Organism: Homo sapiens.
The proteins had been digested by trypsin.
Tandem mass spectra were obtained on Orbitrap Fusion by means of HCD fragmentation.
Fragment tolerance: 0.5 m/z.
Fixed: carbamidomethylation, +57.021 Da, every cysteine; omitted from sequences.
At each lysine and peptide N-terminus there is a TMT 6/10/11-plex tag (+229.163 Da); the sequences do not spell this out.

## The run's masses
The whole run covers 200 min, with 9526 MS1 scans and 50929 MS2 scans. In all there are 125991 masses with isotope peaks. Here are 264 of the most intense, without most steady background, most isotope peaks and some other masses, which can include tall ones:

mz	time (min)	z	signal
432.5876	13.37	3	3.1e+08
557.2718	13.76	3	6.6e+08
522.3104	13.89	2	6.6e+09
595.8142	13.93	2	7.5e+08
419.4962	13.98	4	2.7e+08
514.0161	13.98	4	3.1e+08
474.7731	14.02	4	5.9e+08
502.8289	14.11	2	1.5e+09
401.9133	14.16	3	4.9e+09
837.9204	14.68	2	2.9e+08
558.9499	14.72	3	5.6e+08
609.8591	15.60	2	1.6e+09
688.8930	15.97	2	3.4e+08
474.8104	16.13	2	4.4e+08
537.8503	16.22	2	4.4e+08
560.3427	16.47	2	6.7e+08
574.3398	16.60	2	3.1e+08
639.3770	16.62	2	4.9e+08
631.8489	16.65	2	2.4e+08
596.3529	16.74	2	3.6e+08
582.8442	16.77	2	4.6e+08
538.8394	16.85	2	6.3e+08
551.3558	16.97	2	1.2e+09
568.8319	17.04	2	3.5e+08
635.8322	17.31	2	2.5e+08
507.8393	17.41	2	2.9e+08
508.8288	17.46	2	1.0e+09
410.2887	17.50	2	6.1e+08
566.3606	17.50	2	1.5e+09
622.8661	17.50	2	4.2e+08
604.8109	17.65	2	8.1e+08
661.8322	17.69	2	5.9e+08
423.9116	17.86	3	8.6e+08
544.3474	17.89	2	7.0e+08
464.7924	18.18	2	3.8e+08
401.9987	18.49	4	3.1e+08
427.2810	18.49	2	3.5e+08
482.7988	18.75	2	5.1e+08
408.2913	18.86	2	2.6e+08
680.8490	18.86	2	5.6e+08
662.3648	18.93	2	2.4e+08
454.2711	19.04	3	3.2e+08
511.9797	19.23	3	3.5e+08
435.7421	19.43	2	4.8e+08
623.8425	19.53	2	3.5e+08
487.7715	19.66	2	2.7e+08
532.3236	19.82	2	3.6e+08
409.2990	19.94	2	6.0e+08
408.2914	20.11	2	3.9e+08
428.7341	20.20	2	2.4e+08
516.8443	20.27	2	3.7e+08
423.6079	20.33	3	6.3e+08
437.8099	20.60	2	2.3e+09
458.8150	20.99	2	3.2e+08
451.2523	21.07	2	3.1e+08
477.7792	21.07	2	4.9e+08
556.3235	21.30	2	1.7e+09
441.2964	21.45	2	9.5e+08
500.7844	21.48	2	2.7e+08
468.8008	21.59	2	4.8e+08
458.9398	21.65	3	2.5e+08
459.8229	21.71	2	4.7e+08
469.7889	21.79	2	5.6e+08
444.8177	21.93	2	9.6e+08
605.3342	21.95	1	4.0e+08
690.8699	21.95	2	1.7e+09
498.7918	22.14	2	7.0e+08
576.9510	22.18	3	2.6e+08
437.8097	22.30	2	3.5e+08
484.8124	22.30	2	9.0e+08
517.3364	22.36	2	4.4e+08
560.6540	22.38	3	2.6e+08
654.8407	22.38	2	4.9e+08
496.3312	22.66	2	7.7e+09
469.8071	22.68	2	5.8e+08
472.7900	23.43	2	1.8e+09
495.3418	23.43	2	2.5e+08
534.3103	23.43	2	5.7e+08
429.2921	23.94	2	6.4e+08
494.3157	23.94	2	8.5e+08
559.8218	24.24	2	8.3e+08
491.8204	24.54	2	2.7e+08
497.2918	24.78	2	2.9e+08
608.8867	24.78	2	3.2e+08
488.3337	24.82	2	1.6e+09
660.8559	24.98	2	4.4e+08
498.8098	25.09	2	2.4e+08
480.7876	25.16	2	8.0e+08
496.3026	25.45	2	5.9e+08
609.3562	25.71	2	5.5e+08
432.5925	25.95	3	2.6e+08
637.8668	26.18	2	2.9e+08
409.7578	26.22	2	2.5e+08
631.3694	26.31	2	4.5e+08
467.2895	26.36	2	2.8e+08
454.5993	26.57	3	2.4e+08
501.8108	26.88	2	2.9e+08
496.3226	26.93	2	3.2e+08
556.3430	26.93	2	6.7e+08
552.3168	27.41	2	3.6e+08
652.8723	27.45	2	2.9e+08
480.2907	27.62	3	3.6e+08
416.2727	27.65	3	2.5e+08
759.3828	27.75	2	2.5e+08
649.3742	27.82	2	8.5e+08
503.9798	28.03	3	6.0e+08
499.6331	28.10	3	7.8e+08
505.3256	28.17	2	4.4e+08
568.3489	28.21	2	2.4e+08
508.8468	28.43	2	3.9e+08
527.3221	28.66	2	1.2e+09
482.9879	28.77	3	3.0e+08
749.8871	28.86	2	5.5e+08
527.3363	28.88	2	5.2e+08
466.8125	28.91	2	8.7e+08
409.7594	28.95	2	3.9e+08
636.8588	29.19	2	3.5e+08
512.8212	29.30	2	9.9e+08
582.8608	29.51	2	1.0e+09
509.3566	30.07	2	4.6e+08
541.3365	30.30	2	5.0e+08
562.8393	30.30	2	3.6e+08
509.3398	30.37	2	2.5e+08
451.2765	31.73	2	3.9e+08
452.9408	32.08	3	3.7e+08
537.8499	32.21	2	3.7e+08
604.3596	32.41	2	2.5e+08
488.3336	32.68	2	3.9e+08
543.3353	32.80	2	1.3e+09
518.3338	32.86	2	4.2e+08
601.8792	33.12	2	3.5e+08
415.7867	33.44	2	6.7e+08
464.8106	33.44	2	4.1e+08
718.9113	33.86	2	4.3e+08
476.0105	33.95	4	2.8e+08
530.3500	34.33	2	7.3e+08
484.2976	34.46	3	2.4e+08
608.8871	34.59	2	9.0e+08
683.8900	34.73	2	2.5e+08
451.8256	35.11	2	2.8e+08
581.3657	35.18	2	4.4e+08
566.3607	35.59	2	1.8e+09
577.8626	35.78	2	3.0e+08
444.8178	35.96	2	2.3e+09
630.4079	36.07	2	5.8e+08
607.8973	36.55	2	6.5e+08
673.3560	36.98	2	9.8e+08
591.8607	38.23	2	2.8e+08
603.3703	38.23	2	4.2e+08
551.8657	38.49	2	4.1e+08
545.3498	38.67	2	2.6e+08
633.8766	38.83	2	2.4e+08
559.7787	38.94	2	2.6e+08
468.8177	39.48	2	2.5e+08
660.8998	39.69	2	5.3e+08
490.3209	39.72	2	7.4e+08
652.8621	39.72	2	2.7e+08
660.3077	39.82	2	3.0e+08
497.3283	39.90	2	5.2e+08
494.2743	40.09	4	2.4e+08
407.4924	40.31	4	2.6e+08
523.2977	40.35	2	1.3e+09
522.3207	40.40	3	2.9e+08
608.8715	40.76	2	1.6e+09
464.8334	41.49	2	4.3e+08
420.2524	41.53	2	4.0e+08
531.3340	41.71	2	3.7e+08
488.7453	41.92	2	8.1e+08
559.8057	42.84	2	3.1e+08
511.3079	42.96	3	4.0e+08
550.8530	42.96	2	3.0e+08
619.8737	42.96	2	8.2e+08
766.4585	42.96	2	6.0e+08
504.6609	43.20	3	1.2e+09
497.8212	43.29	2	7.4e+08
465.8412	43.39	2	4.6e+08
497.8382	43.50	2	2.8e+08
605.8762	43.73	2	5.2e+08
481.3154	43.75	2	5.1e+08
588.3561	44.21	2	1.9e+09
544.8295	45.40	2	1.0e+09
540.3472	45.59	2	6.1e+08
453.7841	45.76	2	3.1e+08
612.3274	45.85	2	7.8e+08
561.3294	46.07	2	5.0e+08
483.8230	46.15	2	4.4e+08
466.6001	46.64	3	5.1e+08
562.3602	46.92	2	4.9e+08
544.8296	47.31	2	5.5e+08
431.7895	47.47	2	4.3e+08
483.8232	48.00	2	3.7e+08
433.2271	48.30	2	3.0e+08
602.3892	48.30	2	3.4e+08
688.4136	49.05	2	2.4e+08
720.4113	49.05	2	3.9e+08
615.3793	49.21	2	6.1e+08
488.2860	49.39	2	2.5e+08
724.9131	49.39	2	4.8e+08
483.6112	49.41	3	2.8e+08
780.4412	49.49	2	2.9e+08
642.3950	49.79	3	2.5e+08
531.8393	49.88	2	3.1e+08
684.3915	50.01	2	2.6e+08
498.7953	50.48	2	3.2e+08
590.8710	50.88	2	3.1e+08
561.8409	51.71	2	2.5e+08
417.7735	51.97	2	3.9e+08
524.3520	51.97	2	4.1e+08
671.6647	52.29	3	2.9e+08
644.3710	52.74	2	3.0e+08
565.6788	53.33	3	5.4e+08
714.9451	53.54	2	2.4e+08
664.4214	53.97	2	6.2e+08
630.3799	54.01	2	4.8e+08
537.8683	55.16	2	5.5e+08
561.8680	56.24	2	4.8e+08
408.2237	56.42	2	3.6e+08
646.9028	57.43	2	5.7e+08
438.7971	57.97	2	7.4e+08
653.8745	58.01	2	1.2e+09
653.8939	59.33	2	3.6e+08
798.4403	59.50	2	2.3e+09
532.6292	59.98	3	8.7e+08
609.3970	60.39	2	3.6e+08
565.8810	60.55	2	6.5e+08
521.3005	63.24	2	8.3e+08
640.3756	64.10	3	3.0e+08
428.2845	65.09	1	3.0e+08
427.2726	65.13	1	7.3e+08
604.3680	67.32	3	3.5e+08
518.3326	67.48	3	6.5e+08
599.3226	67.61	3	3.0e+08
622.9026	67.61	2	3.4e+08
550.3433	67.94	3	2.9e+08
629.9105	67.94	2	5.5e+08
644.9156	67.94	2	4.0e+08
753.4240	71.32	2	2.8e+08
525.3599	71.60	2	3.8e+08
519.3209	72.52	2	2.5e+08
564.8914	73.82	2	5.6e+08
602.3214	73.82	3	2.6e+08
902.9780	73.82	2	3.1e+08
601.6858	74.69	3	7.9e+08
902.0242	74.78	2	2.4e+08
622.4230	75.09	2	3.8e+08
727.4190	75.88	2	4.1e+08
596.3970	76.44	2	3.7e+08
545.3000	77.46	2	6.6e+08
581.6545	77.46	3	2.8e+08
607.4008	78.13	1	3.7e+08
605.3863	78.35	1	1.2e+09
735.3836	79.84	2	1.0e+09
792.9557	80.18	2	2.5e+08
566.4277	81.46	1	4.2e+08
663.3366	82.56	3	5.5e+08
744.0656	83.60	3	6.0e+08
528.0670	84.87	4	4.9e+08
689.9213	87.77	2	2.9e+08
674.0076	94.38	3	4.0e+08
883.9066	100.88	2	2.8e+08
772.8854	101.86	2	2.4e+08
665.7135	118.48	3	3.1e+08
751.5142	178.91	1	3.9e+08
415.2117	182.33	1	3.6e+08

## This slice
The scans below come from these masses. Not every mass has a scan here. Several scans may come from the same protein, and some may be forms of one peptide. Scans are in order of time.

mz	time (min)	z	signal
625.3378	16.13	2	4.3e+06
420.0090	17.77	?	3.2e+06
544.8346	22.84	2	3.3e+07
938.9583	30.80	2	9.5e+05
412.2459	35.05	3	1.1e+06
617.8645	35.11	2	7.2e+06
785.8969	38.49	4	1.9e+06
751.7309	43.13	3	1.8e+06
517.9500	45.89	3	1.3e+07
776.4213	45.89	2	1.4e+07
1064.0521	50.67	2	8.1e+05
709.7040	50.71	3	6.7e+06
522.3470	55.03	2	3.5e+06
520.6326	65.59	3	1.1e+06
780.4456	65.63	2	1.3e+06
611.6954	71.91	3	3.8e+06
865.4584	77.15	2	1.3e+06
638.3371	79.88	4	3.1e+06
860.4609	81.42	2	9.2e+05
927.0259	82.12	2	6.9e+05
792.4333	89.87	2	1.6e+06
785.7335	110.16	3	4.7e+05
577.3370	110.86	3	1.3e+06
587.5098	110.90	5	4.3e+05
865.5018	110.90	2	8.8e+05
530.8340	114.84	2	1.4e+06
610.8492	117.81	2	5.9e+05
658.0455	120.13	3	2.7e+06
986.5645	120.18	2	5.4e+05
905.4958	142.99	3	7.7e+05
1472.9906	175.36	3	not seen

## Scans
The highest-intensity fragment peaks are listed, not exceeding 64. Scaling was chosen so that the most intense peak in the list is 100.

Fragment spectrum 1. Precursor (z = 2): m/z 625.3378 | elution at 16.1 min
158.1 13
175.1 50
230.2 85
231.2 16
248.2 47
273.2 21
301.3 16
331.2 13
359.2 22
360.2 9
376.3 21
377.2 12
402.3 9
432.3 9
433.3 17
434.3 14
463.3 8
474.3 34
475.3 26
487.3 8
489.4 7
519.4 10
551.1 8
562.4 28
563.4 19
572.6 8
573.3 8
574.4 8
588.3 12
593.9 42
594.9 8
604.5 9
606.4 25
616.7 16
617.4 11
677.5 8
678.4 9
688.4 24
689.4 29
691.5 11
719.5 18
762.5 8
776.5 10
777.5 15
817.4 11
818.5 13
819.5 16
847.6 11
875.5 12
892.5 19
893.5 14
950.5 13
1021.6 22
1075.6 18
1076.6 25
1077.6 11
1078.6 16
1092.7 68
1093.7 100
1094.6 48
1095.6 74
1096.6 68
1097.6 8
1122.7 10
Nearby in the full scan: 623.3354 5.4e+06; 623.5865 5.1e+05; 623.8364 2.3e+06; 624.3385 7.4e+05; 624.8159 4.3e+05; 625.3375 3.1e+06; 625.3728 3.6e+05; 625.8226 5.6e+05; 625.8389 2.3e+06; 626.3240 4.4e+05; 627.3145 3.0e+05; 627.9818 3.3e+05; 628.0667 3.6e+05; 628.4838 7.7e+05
Rank 1: EDVDEGK
Match probability: 0.90
From: Chromodomain-helicase-DNA-binding protein 8 (CHD8, Q9HCK8)
Annotated peaks: 331.2: a1, 359.2: b1, 376.3: y1, 433.3: y2, 474.3: b2, 562.4: y3, 573.3: b3, 677.5: y4, 688.4: b4, 776.5: y5, 817.4: b5

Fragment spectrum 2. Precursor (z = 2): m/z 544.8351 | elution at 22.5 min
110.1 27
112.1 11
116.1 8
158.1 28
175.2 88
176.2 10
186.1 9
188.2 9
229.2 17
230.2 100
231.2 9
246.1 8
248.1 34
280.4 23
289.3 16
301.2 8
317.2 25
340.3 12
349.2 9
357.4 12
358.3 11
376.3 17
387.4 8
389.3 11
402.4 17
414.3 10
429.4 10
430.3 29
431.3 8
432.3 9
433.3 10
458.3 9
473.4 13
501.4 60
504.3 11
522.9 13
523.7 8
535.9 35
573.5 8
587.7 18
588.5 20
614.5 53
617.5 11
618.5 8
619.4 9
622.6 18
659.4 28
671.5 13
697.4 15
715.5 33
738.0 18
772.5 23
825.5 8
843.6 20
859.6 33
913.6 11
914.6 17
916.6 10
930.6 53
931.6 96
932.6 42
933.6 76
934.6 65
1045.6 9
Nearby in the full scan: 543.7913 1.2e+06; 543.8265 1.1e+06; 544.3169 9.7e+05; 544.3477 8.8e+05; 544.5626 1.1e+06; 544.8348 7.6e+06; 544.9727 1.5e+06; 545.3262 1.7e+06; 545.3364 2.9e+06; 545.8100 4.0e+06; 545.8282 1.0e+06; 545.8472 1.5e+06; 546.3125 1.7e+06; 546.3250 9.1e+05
Rank 1: SIALTQAR
Match probability: 0.90
Annotated peaks: 158.1: y1-NH3, 175.2: y1, 229.2: y2-NH3 or y4-H2O^2+, 246.1: y2, 289.3: a1, 317.2: b1, 402.4: a2, 430.3: b2, 431.3: b2 iso1, 458.3: y4-NH3, 473.4: a3, 501.4: b3, 535.9: p-H2O^2+, 588.5: y5, 614.5: b4, 659.4: y6, 697.4: b5-H2O, 715.5: b5, 772.5: y7, 825.5: b6-H2O, 843.6: b6, 914.6: b7

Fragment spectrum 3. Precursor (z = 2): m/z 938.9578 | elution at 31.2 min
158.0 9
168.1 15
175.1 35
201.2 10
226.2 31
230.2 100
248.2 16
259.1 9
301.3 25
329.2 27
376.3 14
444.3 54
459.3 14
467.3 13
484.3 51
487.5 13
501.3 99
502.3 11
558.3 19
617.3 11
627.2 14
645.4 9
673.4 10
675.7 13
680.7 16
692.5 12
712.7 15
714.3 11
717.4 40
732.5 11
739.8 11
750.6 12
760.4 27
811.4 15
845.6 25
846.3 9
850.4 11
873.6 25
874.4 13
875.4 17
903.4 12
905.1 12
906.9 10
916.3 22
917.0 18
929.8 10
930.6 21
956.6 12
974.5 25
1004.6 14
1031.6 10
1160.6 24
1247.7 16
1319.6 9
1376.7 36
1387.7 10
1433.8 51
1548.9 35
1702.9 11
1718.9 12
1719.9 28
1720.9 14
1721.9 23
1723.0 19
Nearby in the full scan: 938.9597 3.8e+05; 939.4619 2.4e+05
Rank 1: VDNSS[+27.9949]LTGESEPQTR
Match probability: 0.50
Not ruled out: VDNSSLT[+27.9949]GESEPQTR (confidence 0.20); VDNS[+27.9949]SLTGESEPQTR (confidence 0.15)
These differ only in where the modification sits.
From: Sodium/potassium-transporting ATPase subunit alpha-1 (ATP1A1, P05023) (or a close relative)
Annotated peaks (first sequence): 175.1: y1, 259.1: y2-NH3, 301.3: a1, 329.2: b1, 444.3: b2, 484.3: y4-NH3, 501.3: y4, 502.3: y4 iso1, 558.3: b3, 645.4: b4, 717.4: y6, 732.5: a5, 760.4: b5, 845.6: a6, 873.6: b6, 874.4: b6 iso1, 903.4: y8, 929.8: p-H2O^2+, 956.6: b7-H2O, 974.5: b7, 1004.6: y9, 1031.6: b8, 1160.6: b9, 1247.7: b10, 1319.6: y12, 1376.7: b11, 1433.8: y13, 1548.9: y14, 1702.9: b14

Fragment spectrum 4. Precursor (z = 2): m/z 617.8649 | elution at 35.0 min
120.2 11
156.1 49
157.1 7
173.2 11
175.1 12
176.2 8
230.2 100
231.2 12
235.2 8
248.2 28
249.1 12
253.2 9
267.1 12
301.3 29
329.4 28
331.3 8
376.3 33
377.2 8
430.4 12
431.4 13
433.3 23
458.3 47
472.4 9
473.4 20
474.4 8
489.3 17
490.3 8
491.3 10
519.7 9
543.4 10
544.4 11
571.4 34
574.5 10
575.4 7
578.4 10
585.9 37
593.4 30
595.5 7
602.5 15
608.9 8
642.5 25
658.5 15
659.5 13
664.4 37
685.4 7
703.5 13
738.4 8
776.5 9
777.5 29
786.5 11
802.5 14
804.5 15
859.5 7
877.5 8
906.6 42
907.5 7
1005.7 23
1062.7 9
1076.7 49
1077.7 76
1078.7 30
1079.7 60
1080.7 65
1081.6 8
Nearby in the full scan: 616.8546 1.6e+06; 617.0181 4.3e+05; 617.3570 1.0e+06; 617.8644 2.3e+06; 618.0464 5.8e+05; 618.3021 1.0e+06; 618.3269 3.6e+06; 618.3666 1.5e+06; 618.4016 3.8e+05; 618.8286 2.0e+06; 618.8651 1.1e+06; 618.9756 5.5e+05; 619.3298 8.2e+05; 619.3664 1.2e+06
Rank 1: VELACGK
Match probability: 0.99
From: N-acetylglucosamine-1-phosphotransferase subunit gamma (GNPTG, Q9UJJ9)
Annotated peaks: 301.3: a1, 329.4: b1, 376.3: y1, 377.2: y1 iso1, 430.4: a2, 433.3: y2, 458.3: b2, 543.4: a3, 571.4: b3, 593.4: y3, 608.9: p-H2O^2+, 642.5: b4, 664.4: y4, 777.5: y5, 802.5: b5, 859.5: b6, 906.6: y6, 907.5: y6 iso1

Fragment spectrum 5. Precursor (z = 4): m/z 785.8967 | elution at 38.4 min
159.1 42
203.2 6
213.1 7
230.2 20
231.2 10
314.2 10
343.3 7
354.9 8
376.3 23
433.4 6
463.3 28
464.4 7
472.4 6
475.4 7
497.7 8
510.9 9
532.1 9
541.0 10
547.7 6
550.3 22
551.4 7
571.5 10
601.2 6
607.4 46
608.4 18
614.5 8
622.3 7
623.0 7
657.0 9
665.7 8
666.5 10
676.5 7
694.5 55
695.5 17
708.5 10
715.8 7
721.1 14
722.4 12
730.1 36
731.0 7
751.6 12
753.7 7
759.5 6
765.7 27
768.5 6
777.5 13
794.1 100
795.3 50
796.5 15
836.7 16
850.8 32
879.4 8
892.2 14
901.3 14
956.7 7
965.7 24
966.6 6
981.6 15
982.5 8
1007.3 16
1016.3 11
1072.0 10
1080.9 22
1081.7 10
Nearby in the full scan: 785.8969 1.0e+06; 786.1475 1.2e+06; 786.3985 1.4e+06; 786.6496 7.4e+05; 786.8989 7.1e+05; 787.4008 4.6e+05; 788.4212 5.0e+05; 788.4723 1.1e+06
Rank 1: RVEHNQSYSQAGITETEWTSGSSK
Match probability: 0.99
From: Lamina-associated polypeptide 2, isoforms beta/gamma (TMPO, P42167)
Annotated peaks: 159.1: immonium W, 376.3: y1, 433.4: b5^2+, 463.3: y2, 464.4: y2 iso1, 541.0: b7^2+, 550.3: y3, 551.4: y3 iso1, 607.4: y4, 608.4: y4 iso1, 614.5: b3, 622.3: b8^2+, 676.5: y5-H2O, 694.5: y5, 695.5: y5 iso1, 730.1: b10^2+, 751.6: b4, 765.7: b11^2+, 794.1: b12^2+, 850.8: b13^2+, 892.2: b14-H2O^2+, 901.3: b14^2+, 956.7: b15-H2O^2+, 965.7: b15^2+, 981.6: y7, 982.5: y7 iso1, 1007.3: b16-H2O^2+, 1016.3: b16^2+, 1080.9: b17^2+

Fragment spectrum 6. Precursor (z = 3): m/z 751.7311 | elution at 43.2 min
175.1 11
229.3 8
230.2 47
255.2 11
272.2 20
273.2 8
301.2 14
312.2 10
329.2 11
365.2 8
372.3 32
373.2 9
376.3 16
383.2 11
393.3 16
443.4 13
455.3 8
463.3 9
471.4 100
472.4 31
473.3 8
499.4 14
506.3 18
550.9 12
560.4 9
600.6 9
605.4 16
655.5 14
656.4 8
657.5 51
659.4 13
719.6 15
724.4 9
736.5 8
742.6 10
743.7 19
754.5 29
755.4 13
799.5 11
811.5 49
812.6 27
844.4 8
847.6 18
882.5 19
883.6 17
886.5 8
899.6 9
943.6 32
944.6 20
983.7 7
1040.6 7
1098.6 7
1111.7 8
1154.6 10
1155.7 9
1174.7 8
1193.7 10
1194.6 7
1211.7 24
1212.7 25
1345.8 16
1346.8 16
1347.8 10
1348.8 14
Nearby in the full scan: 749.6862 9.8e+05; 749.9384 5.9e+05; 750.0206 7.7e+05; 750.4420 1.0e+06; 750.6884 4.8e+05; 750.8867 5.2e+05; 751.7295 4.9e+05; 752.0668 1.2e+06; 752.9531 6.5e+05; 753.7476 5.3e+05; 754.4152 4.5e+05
Rank 1: AAVPSSGSGVGGGGTAGPGTGGLPR
Match probability: 0.99
From: Mitochondrial import receptor subunit TOM70 (TOMM70, O94826)
Annotated peaks: 175.1: y1, 255.2: y2-NH3, 272.2: y2, 301.2: b1, 329.2: y7^2+, 372.3: b2, 373.2: b2 iso1, 443.4: a3, 471.4: b3, 472.4: b3 iso1, 499.4: y5, 655.5: b5, 657.5: y7, 724.4: b6-H2O, 736.5: y8-H2O, 742.6: b6, 754.5: y8, 755.4: y8 iso1, 799.5: b7, 811.5: y9, 812.6: y9 iso1, 882.5: y10, 886.5: b8, 943.6: b9, 944.6: b9 iso1, 983.7: y11, 1040.6: y12, 1154.6: y14, 1193.7: y15-H2O, 1211.7: y15

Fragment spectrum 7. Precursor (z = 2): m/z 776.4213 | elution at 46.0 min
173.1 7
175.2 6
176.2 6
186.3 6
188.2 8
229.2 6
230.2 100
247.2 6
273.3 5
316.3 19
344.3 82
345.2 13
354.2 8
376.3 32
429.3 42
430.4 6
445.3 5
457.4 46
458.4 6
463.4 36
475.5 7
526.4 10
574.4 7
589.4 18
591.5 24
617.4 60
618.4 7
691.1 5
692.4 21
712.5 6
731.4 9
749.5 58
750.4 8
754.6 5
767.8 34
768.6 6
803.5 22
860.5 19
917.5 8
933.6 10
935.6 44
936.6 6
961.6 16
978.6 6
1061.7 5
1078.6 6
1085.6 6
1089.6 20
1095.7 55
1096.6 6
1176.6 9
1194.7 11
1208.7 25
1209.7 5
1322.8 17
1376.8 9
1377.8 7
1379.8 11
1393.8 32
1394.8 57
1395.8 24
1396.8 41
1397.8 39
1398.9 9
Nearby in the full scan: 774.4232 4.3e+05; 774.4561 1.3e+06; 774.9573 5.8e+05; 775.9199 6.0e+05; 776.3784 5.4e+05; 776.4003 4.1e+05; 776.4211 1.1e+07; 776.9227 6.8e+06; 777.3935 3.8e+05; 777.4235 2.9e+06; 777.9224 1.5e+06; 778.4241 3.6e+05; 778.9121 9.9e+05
Rank 1: NICWGTQSK
Match probability: 0.99
From: Large ribosomal subunit protein mL65 (MRPS30, Q9NP92)
Annotated peaks: 316.3: a1, 344.3: b1, 376.3: y1, 429.3: a2, 457.4: b2, 458.4: b2 iso1, 463.4: y2, 574.4: y3-NH3, 589.4: a3, 591.5: y3, 617.4: b3, 618.4: b3 iso1, 692.4: y4, 749.5: y5, 750.4: y5 iso1, 767.8: p-H2O^2+, 803.5: b4, 860.5: b5, 917.5: y6-H2O, 933.6: a6, 935.6: y6, 936.6: y6 iso1, 961.6: b6, 1061.7: a7, 1078.6: y7-NH3, 1089.6: b7, 1095.7: y7, 1096.6: y7 iso1, 1176.6: b8, 1208.7: y8, 1209.7: y8 iso1

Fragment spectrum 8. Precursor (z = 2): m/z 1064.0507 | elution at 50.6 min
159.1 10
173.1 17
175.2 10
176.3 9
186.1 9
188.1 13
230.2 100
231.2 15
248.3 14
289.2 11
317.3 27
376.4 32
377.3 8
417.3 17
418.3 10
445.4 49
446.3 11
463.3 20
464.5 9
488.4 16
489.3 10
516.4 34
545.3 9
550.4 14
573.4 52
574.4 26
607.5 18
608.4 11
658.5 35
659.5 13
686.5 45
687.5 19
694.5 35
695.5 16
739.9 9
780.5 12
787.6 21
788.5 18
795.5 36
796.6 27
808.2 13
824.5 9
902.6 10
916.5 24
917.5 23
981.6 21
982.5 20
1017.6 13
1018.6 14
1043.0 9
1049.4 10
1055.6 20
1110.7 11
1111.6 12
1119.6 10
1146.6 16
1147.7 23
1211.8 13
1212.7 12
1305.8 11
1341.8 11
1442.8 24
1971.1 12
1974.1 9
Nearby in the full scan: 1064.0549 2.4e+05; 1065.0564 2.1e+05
Relative to scan 5, the neutral mass is about 1013.47 Da lighter. The peaks in common include that scan's y1, y2, y3, y4, y5 and y7.
Rank 1: SQAGITETEWTSGSSK
Match probability: 0.99
From: Lamina-associated polypeptide 2, isoforms beta/gamma (TMPO, P42167)
Annotated peaks: 159.1: immonium W, 289.2: a1, 317.3: b1, 376.4: y1, 377.3: y1 iso1, 417.3: a2, 445.4: b2, 446.3: b2 iso1, 463.3: y2, 464.5: y2 iso1, 488.4: a3, 516.4: b3, 545.3: a4, 550.4: y3, 573.4: b4, 574.4: b4 iso1, 607.5: y4, 658.5: a5, 686.5: b5, 687.5: b5 iso1, 694.5: y5, 695.5: y5 iso1, 787.6: b6, 795.5: y6, 916.5: b7, 981.6: y7, 1017.6: b8, 1110.7: y8, 1146.6: b9, 1211.8: y9, 1212.7: y9 iso1

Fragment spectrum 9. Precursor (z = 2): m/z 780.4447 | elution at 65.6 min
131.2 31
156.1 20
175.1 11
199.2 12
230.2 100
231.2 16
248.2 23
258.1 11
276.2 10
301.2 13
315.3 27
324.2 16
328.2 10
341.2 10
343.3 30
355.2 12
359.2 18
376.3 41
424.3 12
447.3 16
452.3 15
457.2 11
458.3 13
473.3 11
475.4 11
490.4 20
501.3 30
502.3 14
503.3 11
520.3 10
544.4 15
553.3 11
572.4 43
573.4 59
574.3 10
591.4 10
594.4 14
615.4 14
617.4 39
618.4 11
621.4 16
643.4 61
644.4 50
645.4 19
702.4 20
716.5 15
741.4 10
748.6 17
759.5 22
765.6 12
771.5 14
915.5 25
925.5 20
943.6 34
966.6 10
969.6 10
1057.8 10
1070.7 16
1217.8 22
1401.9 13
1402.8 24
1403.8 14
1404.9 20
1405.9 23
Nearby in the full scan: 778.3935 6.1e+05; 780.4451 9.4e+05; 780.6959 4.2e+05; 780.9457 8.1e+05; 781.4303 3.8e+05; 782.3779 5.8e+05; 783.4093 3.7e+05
Rank 1: IFTSSSNFAK
Match probability: 0.99
From: Zinc finger protein 141 (ZNF141, Q15928)
Annotated peaks: 315.3: a1, 343.3: b1, 359.2: y1-NH3, 376.3: y1, 447.3: y2, 490.4: b2, 573.4: b3-H2O, 574.3: b3-H2O iso1, 591.4: b3, 594.4: y3, 765.6: b5, 771.5: p-H2O^2+, 966.6: b7, 969.6: y7, 1070.7: y8, 1217.8: y9

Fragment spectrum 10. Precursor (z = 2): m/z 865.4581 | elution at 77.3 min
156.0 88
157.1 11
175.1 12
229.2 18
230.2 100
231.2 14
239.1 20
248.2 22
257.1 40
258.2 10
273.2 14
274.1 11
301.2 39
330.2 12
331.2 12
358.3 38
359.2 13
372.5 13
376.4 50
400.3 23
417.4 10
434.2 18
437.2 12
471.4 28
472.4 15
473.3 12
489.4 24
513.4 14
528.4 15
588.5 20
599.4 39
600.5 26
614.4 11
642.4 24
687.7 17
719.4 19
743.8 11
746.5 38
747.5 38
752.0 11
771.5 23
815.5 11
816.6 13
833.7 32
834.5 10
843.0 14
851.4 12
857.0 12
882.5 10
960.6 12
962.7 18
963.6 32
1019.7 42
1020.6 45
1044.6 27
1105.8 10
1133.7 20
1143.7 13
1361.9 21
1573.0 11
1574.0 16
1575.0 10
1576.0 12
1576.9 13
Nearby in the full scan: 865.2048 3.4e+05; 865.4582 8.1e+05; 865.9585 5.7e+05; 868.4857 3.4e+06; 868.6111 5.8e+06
Rank 1: QIGAFSEGINNLTH
Match probability: 0.99
From: Liprin-beta-1 (PPFIBP1, Q86W92)
Annotated peaks: 156.0: y1, 239.1: y2-H2O, 257.1: y2, 330.2: a1, 358.3: b1, 359.2: b1 iso1, 471.4: b2, 528.4: b3, 599.4: b4, 746.5: b5, 815.5: b6-H2O, 816.6: b6-NH3, 833.7: b6, 834.5: b6 iso1, 962.7: b7, 1019.7: b8

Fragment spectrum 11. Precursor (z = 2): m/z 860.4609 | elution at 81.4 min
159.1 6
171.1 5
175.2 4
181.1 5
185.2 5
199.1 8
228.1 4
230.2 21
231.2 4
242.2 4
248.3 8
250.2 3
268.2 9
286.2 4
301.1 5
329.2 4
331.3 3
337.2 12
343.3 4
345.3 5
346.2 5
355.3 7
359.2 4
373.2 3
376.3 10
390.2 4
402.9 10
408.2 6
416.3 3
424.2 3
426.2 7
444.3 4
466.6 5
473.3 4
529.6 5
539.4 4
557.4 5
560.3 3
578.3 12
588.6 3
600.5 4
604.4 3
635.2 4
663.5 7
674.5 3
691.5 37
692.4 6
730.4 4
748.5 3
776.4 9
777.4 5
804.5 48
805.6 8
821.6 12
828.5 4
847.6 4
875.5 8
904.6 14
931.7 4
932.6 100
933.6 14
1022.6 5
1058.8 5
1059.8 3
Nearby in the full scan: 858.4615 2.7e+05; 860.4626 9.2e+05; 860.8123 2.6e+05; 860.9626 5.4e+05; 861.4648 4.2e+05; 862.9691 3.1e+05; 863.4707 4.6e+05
Rank 1: STCLLQPTSSALVN
Match probability: 0.20
Not ruled out: AAMAVGGAGGSRVSSGR (confidence 0.05)
More than one sequence is compatible with the scan.
From: FACT complex subunit SPT16 (SUPT16H, Q9Y5B9), if the peptide is right
Annotated peaks (first sequence): 345.3: y3, 390.2: a2, 416.3: y4, 560.3: b3-H2O, 578.3: b3, 663.5: a4, 691.5: y7 or b4, 776.4: a5, 804.5: b5, 805.6: b5 iso1, 904.6: a6, 932.6: b6, 933.6: b6 iso1

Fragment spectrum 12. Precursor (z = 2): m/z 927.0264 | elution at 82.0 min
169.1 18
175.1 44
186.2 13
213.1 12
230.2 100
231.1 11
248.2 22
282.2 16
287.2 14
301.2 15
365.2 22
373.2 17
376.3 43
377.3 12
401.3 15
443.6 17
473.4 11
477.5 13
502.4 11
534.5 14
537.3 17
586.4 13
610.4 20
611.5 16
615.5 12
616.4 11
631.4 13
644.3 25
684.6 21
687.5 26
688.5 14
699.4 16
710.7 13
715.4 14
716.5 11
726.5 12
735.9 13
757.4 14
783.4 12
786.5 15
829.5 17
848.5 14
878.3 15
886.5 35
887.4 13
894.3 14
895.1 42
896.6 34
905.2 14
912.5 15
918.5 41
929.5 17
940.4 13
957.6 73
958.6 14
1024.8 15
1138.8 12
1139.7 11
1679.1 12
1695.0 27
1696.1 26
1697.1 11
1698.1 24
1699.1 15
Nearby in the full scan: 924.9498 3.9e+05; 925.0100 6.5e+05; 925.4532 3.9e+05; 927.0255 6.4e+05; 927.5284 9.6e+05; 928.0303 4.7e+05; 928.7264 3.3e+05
Rank 1: GNENANGAPAITLLIR
Match probability: 0.99
From: FACT complex subunit SPT16 (SUPT16H, Q9Y5B9)
Annotated peaks: 175.1: y1, 287.2: b1, 373.2: a2, 401.3: b2 or y3, 502.4: a3, 615.5: y5, 644.3: b4, 687.5: a5, 715.4: b5, 829.5: b6, 886.5: b7, 887.4: b7 iso1, 896.6: y8, 918.5: p-H2O^2+, 929.5: a8, 957.6: b8, 958.6: b8 iso1, 1024.8: y10, 1138.8: y11, 1139.7: y11 iso1, 1679.1: b15

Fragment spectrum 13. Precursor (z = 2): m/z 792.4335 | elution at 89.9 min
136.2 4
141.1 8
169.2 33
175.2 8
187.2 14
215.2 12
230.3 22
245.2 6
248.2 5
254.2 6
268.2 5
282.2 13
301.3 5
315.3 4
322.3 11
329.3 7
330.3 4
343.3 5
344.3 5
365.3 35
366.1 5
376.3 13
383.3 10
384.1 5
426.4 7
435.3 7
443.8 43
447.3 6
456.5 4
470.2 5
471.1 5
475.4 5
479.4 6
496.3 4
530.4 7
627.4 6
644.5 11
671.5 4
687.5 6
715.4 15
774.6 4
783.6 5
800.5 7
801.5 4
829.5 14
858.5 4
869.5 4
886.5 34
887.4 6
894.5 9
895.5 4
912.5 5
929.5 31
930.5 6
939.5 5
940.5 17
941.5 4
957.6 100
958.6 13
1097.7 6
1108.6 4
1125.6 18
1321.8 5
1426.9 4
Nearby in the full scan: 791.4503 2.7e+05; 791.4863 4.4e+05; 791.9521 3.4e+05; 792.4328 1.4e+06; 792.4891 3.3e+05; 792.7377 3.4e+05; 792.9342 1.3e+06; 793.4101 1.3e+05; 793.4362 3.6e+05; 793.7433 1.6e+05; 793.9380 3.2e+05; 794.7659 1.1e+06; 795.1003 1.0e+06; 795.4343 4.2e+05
Against scan 12, this peptide measures about 269.19 Da lighter. Recurring here: that scan's b4, b5, b6, b7 and b8.
Rank 1: GNENANGAPAITLL
Match probability: 0.99
From: FACT complex subunit SPT16 (SUPT16H, Q9Y5B9)
Annotated peaks: 245.2: y2, 329.3: y3-NH3, 383.3: b2-H2O, 644.5: b4, 687.5: a5, 715.4: b5, 783.6: p-H2O^2+, 829.5: b6, 858.5: a7, 869.5: b7-NH3, 886.5: b7, 887.4: b7 iso1, 929.5: a8, 939.5: b8-H2O, 940.5: b8-NH3 or y10, 957.6: b8, 958.6: b8 iso1, 1097.7: a10, 1108.6: b10-NH3, 1125.6: b10, 1321.8: b12-H2O

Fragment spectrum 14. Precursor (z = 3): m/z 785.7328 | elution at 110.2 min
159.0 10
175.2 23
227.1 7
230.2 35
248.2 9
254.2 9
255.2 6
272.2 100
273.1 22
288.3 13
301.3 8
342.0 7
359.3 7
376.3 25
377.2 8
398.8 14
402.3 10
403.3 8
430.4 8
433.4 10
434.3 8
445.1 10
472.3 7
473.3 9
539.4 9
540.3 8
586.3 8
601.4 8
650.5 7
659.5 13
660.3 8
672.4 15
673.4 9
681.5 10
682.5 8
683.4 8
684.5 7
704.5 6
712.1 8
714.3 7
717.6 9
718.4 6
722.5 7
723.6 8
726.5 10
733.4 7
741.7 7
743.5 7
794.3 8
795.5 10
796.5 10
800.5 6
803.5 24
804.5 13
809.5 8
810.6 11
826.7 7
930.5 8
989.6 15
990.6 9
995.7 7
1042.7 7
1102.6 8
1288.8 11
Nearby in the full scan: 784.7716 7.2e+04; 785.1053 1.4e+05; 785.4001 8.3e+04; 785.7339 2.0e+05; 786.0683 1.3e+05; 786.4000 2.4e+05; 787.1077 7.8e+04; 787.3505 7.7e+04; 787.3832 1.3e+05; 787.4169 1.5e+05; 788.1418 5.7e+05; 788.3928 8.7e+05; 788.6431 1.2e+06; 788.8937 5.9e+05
Rank 1: AELEMWLQGHPEFAVDPR selected as M+1
Match probability: 0.99
From: Chromodomain-helicase-DNA-binding protein 8 (CHD8, Q9HCK8)
Annotated peaks: 159.0: immonium W, 175.2: y1, 254.2: y2-H2O, 272.2: y2, 301.3: b1, 402.3: a2, 430.4: b2, 539.4: y5-H2O, 672.4: b4, 683.4: y12^2+, 803.5: b5, 804.5: b5 iso1, 930.5: y8, 989.6: b6, 990.6: b6 iso1, 1102.6: b7

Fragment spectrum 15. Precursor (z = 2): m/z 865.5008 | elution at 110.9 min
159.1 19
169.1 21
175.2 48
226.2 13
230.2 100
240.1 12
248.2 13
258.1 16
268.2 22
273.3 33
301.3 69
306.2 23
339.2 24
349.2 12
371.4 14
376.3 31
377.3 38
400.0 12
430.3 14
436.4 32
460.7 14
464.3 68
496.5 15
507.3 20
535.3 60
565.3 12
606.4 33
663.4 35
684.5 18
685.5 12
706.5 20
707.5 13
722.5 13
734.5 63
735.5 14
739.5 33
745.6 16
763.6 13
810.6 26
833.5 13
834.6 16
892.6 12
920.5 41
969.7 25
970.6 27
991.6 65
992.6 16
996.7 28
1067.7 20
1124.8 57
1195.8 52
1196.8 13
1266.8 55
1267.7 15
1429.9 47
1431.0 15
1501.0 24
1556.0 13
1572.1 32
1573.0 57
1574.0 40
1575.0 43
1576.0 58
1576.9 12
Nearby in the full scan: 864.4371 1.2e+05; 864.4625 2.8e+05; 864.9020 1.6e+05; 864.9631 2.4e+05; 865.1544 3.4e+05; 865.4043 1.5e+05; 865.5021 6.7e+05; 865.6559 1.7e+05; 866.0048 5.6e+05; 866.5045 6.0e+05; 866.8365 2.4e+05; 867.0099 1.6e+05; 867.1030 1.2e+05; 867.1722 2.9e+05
Rank 1: AYAAGAWAPAVALLR
Match probability: 0.99
From: Prolyl 3-hydroxylase 3 (P3H3, Q8IVL6)
Annotated peaks: 159.1: immonium W, 175.2: y1, 273.3: a1, 301.3: b1, 436.4: a2, 464.3: b2, 507.3: a3, 535.3: b3, 606.4: b4, 663.4: b5, 706.5: a6, 722.5: y7-NH3, 734.5: b6, 735.5: b6 iso1, 739.5: y7, 810.6: y8, 892.6: a7, 920.5: b7, 991.6: b8, 992.6: b8 iso1, 996.7: y9, 1067.7: y10, 1124.8: y11, 1195.8: y12, 1196.8: y12 iso1, 1266.8: y13, 1267.7: y13 iso1, 1429.9: y14, 1431.0: y14 iso1, 1556.0: b14

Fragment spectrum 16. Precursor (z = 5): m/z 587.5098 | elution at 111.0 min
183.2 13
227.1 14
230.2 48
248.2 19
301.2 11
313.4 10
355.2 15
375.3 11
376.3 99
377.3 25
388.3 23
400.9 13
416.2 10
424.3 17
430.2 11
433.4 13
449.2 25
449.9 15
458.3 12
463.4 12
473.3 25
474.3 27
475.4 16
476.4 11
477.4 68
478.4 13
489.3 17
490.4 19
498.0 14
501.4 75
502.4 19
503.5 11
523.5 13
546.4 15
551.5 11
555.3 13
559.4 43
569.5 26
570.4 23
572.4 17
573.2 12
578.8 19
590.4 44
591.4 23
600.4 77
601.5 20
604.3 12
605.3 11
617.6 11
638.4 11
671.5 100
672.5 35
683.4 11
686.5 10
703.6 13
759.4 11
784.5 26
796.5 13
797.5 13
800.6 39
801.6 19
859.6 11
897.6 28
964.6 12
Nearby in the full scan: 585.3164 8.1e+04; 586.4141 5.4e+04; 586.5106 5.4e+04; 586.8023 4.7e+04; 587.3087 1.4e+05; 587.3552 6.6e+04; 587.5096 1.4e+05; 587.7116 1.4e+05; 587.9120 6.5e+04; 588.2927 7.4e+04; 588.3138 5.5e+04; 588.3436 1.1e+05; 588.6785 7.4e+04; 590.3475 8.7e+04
Rank 1: no reliable match

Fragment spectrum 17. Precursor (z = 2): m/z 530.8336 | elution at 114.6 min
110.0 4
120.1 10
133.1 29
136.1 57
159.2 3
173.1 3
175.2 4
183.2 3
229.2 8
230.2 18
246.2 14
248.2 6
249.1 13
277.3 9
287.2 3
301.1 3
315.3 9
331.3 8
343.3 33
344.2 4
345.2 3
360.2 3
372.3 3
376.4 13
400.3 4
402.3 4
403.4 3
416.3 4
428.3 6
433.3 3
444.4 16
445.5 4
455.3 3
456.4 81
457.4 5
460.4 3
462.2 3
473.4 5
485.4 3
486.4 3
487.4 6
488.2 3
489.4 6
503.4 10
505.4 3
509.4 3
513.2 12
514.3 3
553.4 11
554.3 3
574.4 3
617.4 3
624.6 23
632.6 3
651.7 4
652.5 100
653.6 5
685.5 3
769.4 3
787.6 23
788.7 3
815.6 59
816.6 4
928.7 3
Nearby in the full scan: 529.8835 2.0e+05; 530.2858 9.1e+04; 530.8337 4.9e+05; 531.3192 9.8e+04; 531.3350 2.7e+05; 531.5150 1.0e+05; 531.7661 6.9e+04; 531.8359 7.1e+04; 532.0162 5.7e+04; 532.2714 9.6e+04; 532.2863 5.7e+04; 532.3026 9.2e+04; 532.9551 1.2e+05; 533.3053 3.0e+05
Rank 1: LLPVYLN
Match probability: 0.98
From: Protein transport protein Sec24C (SEC24C, P53992)
Annotated peaks: 133.1: y1, 136.1: immonium Y, 229.2: y2-NH3, 246.2: y2, 315.3: a1, 343.3: b1, 456.4: b2, 457.4: b2 iso1, 553.4: b3, 554.3: b3 iso1, 624.6: a4, 652.5: b4, 653.6: b4 iso1, 787.6: a5, 815.6: b5, 816.6: b5 iso1, 928.7: b6

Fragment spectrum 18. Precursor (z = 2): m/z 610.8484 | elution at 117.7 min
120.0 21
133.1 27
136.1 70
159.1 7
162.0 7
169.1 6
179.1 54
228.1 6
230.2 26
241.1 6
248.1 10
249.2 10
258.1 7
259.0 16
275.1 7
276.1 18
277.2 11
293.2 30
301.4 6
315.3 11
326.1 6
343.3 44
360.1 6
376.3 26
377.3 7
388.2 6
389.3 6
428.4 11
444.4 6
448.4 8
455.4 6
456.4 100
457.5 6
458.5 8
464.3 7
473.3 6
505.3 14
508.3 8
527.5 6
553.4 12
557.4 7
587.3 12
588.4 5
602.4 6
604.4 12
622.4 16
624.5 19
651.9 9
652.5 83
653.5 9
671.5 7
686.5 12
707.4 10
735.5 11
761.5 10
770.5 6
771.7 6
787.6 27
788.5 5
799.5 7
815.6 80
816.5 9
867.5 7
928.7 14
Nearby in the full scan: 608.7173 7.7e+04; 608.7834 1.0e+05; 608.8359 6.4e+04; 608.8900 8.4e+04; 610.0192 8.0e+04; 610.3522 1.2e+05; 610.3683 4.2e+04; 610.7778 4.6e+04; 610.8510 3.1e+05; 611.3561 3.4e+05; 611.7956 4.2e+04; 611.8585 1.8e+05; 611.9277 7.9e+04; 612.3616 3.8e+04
Relative to scan 17, this peptide measures about 160.03 Da heavier. Recurring here: that scan's b1, b2, b3, b4, b5 and b6. Moved by the same mass: scan 17's y1 to 293.2 (y2 here).
Rank 1: LLPVYLNC
Match probability: 0.99
From: Protein transport protein Sec24C (SEC24C, P53992)
Annotated peaks: 136.1: immonium Y, 179.1: y1, 275.1: y2-H2O, 276.1: y2-NH3, 293.2: y2, 315.3: a1, 343.3: b1, 388.2: y3-H2O, 428.4: a2, 456.4: b2, 457.5: b2 iso1, 553.4: b3, 624.5: a4, 652.5: b4, 653.5: b4 iso1, 787.6: a5, 815.6: b5, 816.5: b5 iso1, 928.7: b6

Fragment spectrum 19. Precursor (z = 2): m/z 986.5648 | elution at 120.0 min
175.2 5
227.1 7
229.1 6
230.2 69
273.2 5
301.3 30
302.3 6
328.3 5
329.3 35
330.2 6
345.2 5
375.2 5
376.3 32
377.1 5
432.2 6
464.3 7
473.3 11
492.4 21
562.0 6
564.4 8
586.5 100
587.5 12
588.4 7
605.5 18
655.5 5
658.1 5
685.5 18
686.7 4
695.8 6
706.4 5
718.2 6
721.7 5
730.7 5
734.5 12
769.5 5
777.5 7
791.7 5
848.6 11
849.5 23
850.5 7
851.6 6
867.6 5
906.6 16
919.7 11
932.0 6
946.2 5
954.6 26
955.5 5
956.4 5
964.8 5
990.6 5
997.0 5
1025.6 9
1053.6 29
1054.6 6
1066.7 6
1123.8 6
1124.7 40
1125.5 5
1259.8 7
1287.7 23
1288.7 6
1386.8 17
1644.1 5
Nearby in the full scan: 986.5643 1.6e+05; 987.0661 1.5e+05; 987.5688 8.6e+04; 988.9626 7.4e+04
Rank 1: VYLEDGFAYVPLK
Match probability: 0.99
From: DNA primase large subunit (PRIM2, P49643)
Annotated peaks: 301.3: a1, 329.3: b1, 376.3: y1, 377.1: y1 iso1, 464.3: a2, 492.4: b2, 586.5: y3, 605.5: b3, 685.5: y4, 686.7: y4 iso1, 734.5: b4, 848.6: y5, 849.5: b5, 850.5: b5 iso1, 906.6: b6, 919.7: y6, 1025.6: a7, 1053.6: b7, 1054.6: b7 iso1, 1066.7: y7, 1123.8: y8, 1124.7: b8, 1125.5: b8 iso1, 1259.8: a9, 1287.7: b9, 1288.7: b9 iso1, 1386.8: b10, 1644.1: y12

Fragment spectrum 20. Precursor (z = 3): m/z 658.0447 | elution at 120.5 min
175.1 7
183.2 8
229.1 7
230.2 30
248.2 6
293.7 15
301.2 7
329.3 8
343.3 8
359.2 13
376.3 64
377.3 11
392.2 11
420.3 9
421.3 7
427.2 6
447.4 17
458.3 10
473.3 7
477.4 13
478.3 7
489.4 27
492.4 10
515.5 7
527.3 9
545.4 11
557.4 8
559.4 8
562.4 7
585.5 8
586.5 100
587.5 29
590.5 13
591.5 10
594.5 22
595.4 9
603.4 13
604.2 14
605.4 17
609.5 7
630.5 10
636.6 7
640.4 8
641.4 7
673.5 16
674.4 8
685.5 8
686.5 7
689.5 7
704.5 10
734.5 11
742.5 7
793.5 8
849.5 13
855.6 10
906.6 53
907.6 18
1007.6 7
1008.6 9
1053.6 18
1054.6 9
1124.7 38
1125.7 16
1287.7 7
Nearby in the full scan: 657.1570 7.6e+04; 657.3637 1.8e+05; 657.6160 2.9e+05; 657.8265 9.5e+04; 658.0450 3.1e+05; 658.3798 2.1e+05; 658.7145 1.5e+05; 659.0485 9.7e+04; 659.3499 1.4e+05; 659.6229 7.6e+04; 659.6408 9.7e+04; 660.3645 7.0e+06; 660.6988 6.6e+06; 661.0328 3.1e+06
Same neutral mass as scan 19, at another charge. Recurring here: that scan's b5, b6, b7, b8, b9, y1, y3 and y4.
Rank 1: VYLEDGFAYVPLK
Match probability: 0.99
From: DNA primase large subunit (PRIM2, P49643)
Annotated peaks: 301.2: a1, 329.3: b1, 343.3: y4^2+, 376.3: y1, 377.3: y1 iso1, 489.4: y2, 492.4: b2, 527.3: b7^2+, 562.4: y8^2+, 586.5: y3, 605.4: b3, 685.5: y4, 734.5: b4, 742.5: b11^2+, 849.5: b5, 906.6: b6, 907.6: b6 iso1, 1053.6: b7, 1054.6: b7 iso1, 1124.7: b8, 1125.7: b8 iso1, 1287.7: b9

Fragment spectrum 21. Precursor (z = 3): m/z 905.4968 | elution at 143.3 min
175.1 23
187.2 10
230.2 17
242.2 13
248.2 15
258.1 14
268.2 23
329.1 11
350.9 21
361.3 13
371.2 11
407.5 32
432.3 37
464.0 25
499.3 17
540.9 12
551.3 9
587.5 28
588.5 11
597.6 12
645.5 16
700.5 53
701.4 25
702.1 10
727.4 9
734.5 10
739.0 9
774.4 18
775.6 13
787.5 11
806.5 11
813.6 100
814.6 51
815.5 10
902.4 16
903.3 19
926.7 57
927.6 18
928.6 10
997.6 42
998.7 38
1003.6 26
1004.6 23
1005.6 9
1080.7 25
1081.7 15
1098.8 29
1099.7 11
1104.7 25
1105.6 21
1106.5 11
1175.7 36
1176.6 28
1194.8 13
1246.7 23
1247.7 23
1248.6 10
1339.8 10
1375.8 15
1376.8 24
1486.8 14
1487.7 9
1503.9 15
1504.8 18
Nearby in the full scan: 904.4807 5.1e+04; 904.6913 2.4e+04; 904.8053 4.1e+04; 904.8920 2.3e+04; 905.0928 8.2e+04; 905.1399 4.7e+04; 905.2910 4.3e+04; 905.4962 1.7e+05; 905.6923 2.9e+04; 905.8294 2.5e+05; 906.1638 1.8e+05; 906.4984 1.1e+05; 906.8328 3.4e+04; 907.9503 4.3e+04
Rank 1: TQQLLLATLQEAATTQENVAWR
Match probability: 0.99
From: Ubiquinol-cytochrome-c reductase complex assembly factor 3 (UQCC3, Q6UW78)
Annotated peaks: 175.1: y1, 350.9: b4^2+, 361.3: y2, 407.5: b5^2+, 432.3: y3, 464.0: b6^2+, 587.5: b3, 588.5: b3 iso1, 645.5: y5, 700.5: b4, 701.4: b4 iso1, 774.4: y6, 813.6: b5, 814.6: b5 iso1, 902.4: y7, 926.7: b6, 927.6: b6 iso1, 997.6: b7, 1003.6: y8, 1080.7: b8-H2O, 1098.8: b8, 1099.7: b8 iso1, 1104.7: y9, 1105.6: y9 iso1, 1175.7: y10, 1176.6: y10 iso1, 1194.8: b9-NH3, 1246.7: y11, 1247.7: y11 iso1, 1339.8: b10, 1375.8: y12, 1486.8: y13-NH3, 1487.7: y13-NH3 iso1, 1503.9: y13

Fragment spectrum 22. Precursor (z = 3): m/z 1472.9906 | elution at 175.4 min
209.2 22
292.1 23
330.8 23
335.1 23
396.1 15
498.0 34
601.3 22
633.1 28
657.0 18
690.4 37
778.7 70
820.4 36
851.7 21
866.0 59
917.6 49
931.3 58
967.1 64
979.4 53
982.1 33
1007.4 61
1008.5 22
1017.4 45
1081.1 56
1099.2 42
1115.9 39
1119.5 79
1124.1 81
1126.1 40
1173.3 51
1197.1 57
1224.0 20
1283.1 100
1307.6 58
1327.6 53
Rank 1: no peptide assigned

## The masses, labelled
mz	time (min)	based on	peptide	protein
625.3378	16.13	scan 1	EDVDEGK	CHD8
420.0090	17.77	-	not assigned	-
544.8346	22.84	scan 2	SIALTQAR	-
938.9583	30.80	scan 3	VDNSS[+27.9949]LTGESEPQTR (site uncertain)	ATP1A1 (or a close relative)
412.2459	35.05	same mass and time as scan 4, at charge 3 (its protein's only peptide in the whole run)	VELACGK	GNPTG (rests on one peptide)
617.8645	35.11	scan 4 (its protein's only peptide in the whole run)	VELACGK	GNPTG (rests on one peptide)
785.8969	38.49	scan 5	RVEHNQSYSQAGITETEWTSGSSK	TMPO
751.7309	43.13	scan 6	AAVPSSGSGVGGGGTAGPGTGGLPR	TOMM70
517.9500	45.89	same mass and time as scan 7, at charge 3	NICWGTQSK	MRPS30
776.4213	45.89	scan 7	NICWGTQSK	MRPS30
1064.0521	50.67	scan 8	SQAGITETEWTSGSSK	TMPO
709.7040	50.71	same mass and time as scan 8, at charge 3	SQAGITETEWTSGSSK	TMPO
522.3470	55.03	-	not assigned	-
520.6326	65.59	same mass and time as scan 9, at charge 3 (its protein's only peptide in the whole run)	IFTSSSNFAK	ZNF141 (rests on one peptide)
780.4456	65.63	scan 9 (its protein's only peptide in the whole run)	IFTSSSNFAK	ZNF141 (rests on one peptide)
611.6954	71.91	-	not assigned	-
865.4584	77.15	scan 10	QIGAFSEGINNLTH	PPFIBP1
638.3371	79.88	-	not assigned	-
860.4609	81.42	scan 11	STCLLQPTSSALVN (only a guess)	SUPT16H, if the peptide is right
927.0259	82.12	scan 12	GNENANGAPAITLLIR	SUPT16H
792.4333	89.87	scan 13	GNENANGAPAITLL	SUPT16H
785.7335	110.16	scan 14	AELEMWLQGHPEFAVDPR selected as M+1	CHD8
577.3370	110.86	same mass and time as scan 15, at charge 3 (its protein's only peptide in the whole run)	AYAAGAWAPAVALLR	P3H3 (rests on one peptide)
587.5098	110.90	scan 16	not assigned	-
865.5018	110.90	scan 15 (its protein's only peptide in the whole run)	AYAAGAWAPAVALLR	P3H3 (rests on one peptide)
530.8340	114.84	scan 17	LLPVYLN	SEC24C
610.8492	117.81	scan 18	LLPVYLNC	SEC24C
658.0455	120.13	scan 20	VYLEDGFAYVPLK	PRIM2
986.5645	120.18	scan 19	VYLEDGFAYVPLK	PRIM2
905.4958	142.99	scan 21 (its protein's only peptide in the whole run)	TQQLLLATLQEAATTQENVAWR	UQCC3 (rests on one peptide)
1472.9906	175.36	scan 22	not assigned	-

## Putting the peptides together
- Scans 1 and 14: 2 peptides of Chromodomain-helicase-DNA-binding protein 8 (CHD8, Q9HCK8). These scans cover residues 765-771 and 2335-2352 of its 2581 residues.
- Scans 5 and 8: 2 peptides of Lamina-associated polypeptide 2, isoforms beta/gamma (TMPO, P42167). These scans cover residues 216-239 of its 454 residues.
- Scans 12 and 13: 2 peptides of FACT complex subunit SPT16 (SUPT16H, Q9Y5B9). These scans cover residues 93-108 of its 1047 residues. Scan 11 may belong here too.
- Scans 17 and 18: 2 peptides of Protein transport protein Sec24C (SEC24C, P53992). These scans cover residues 903-910 of its 1094 residues.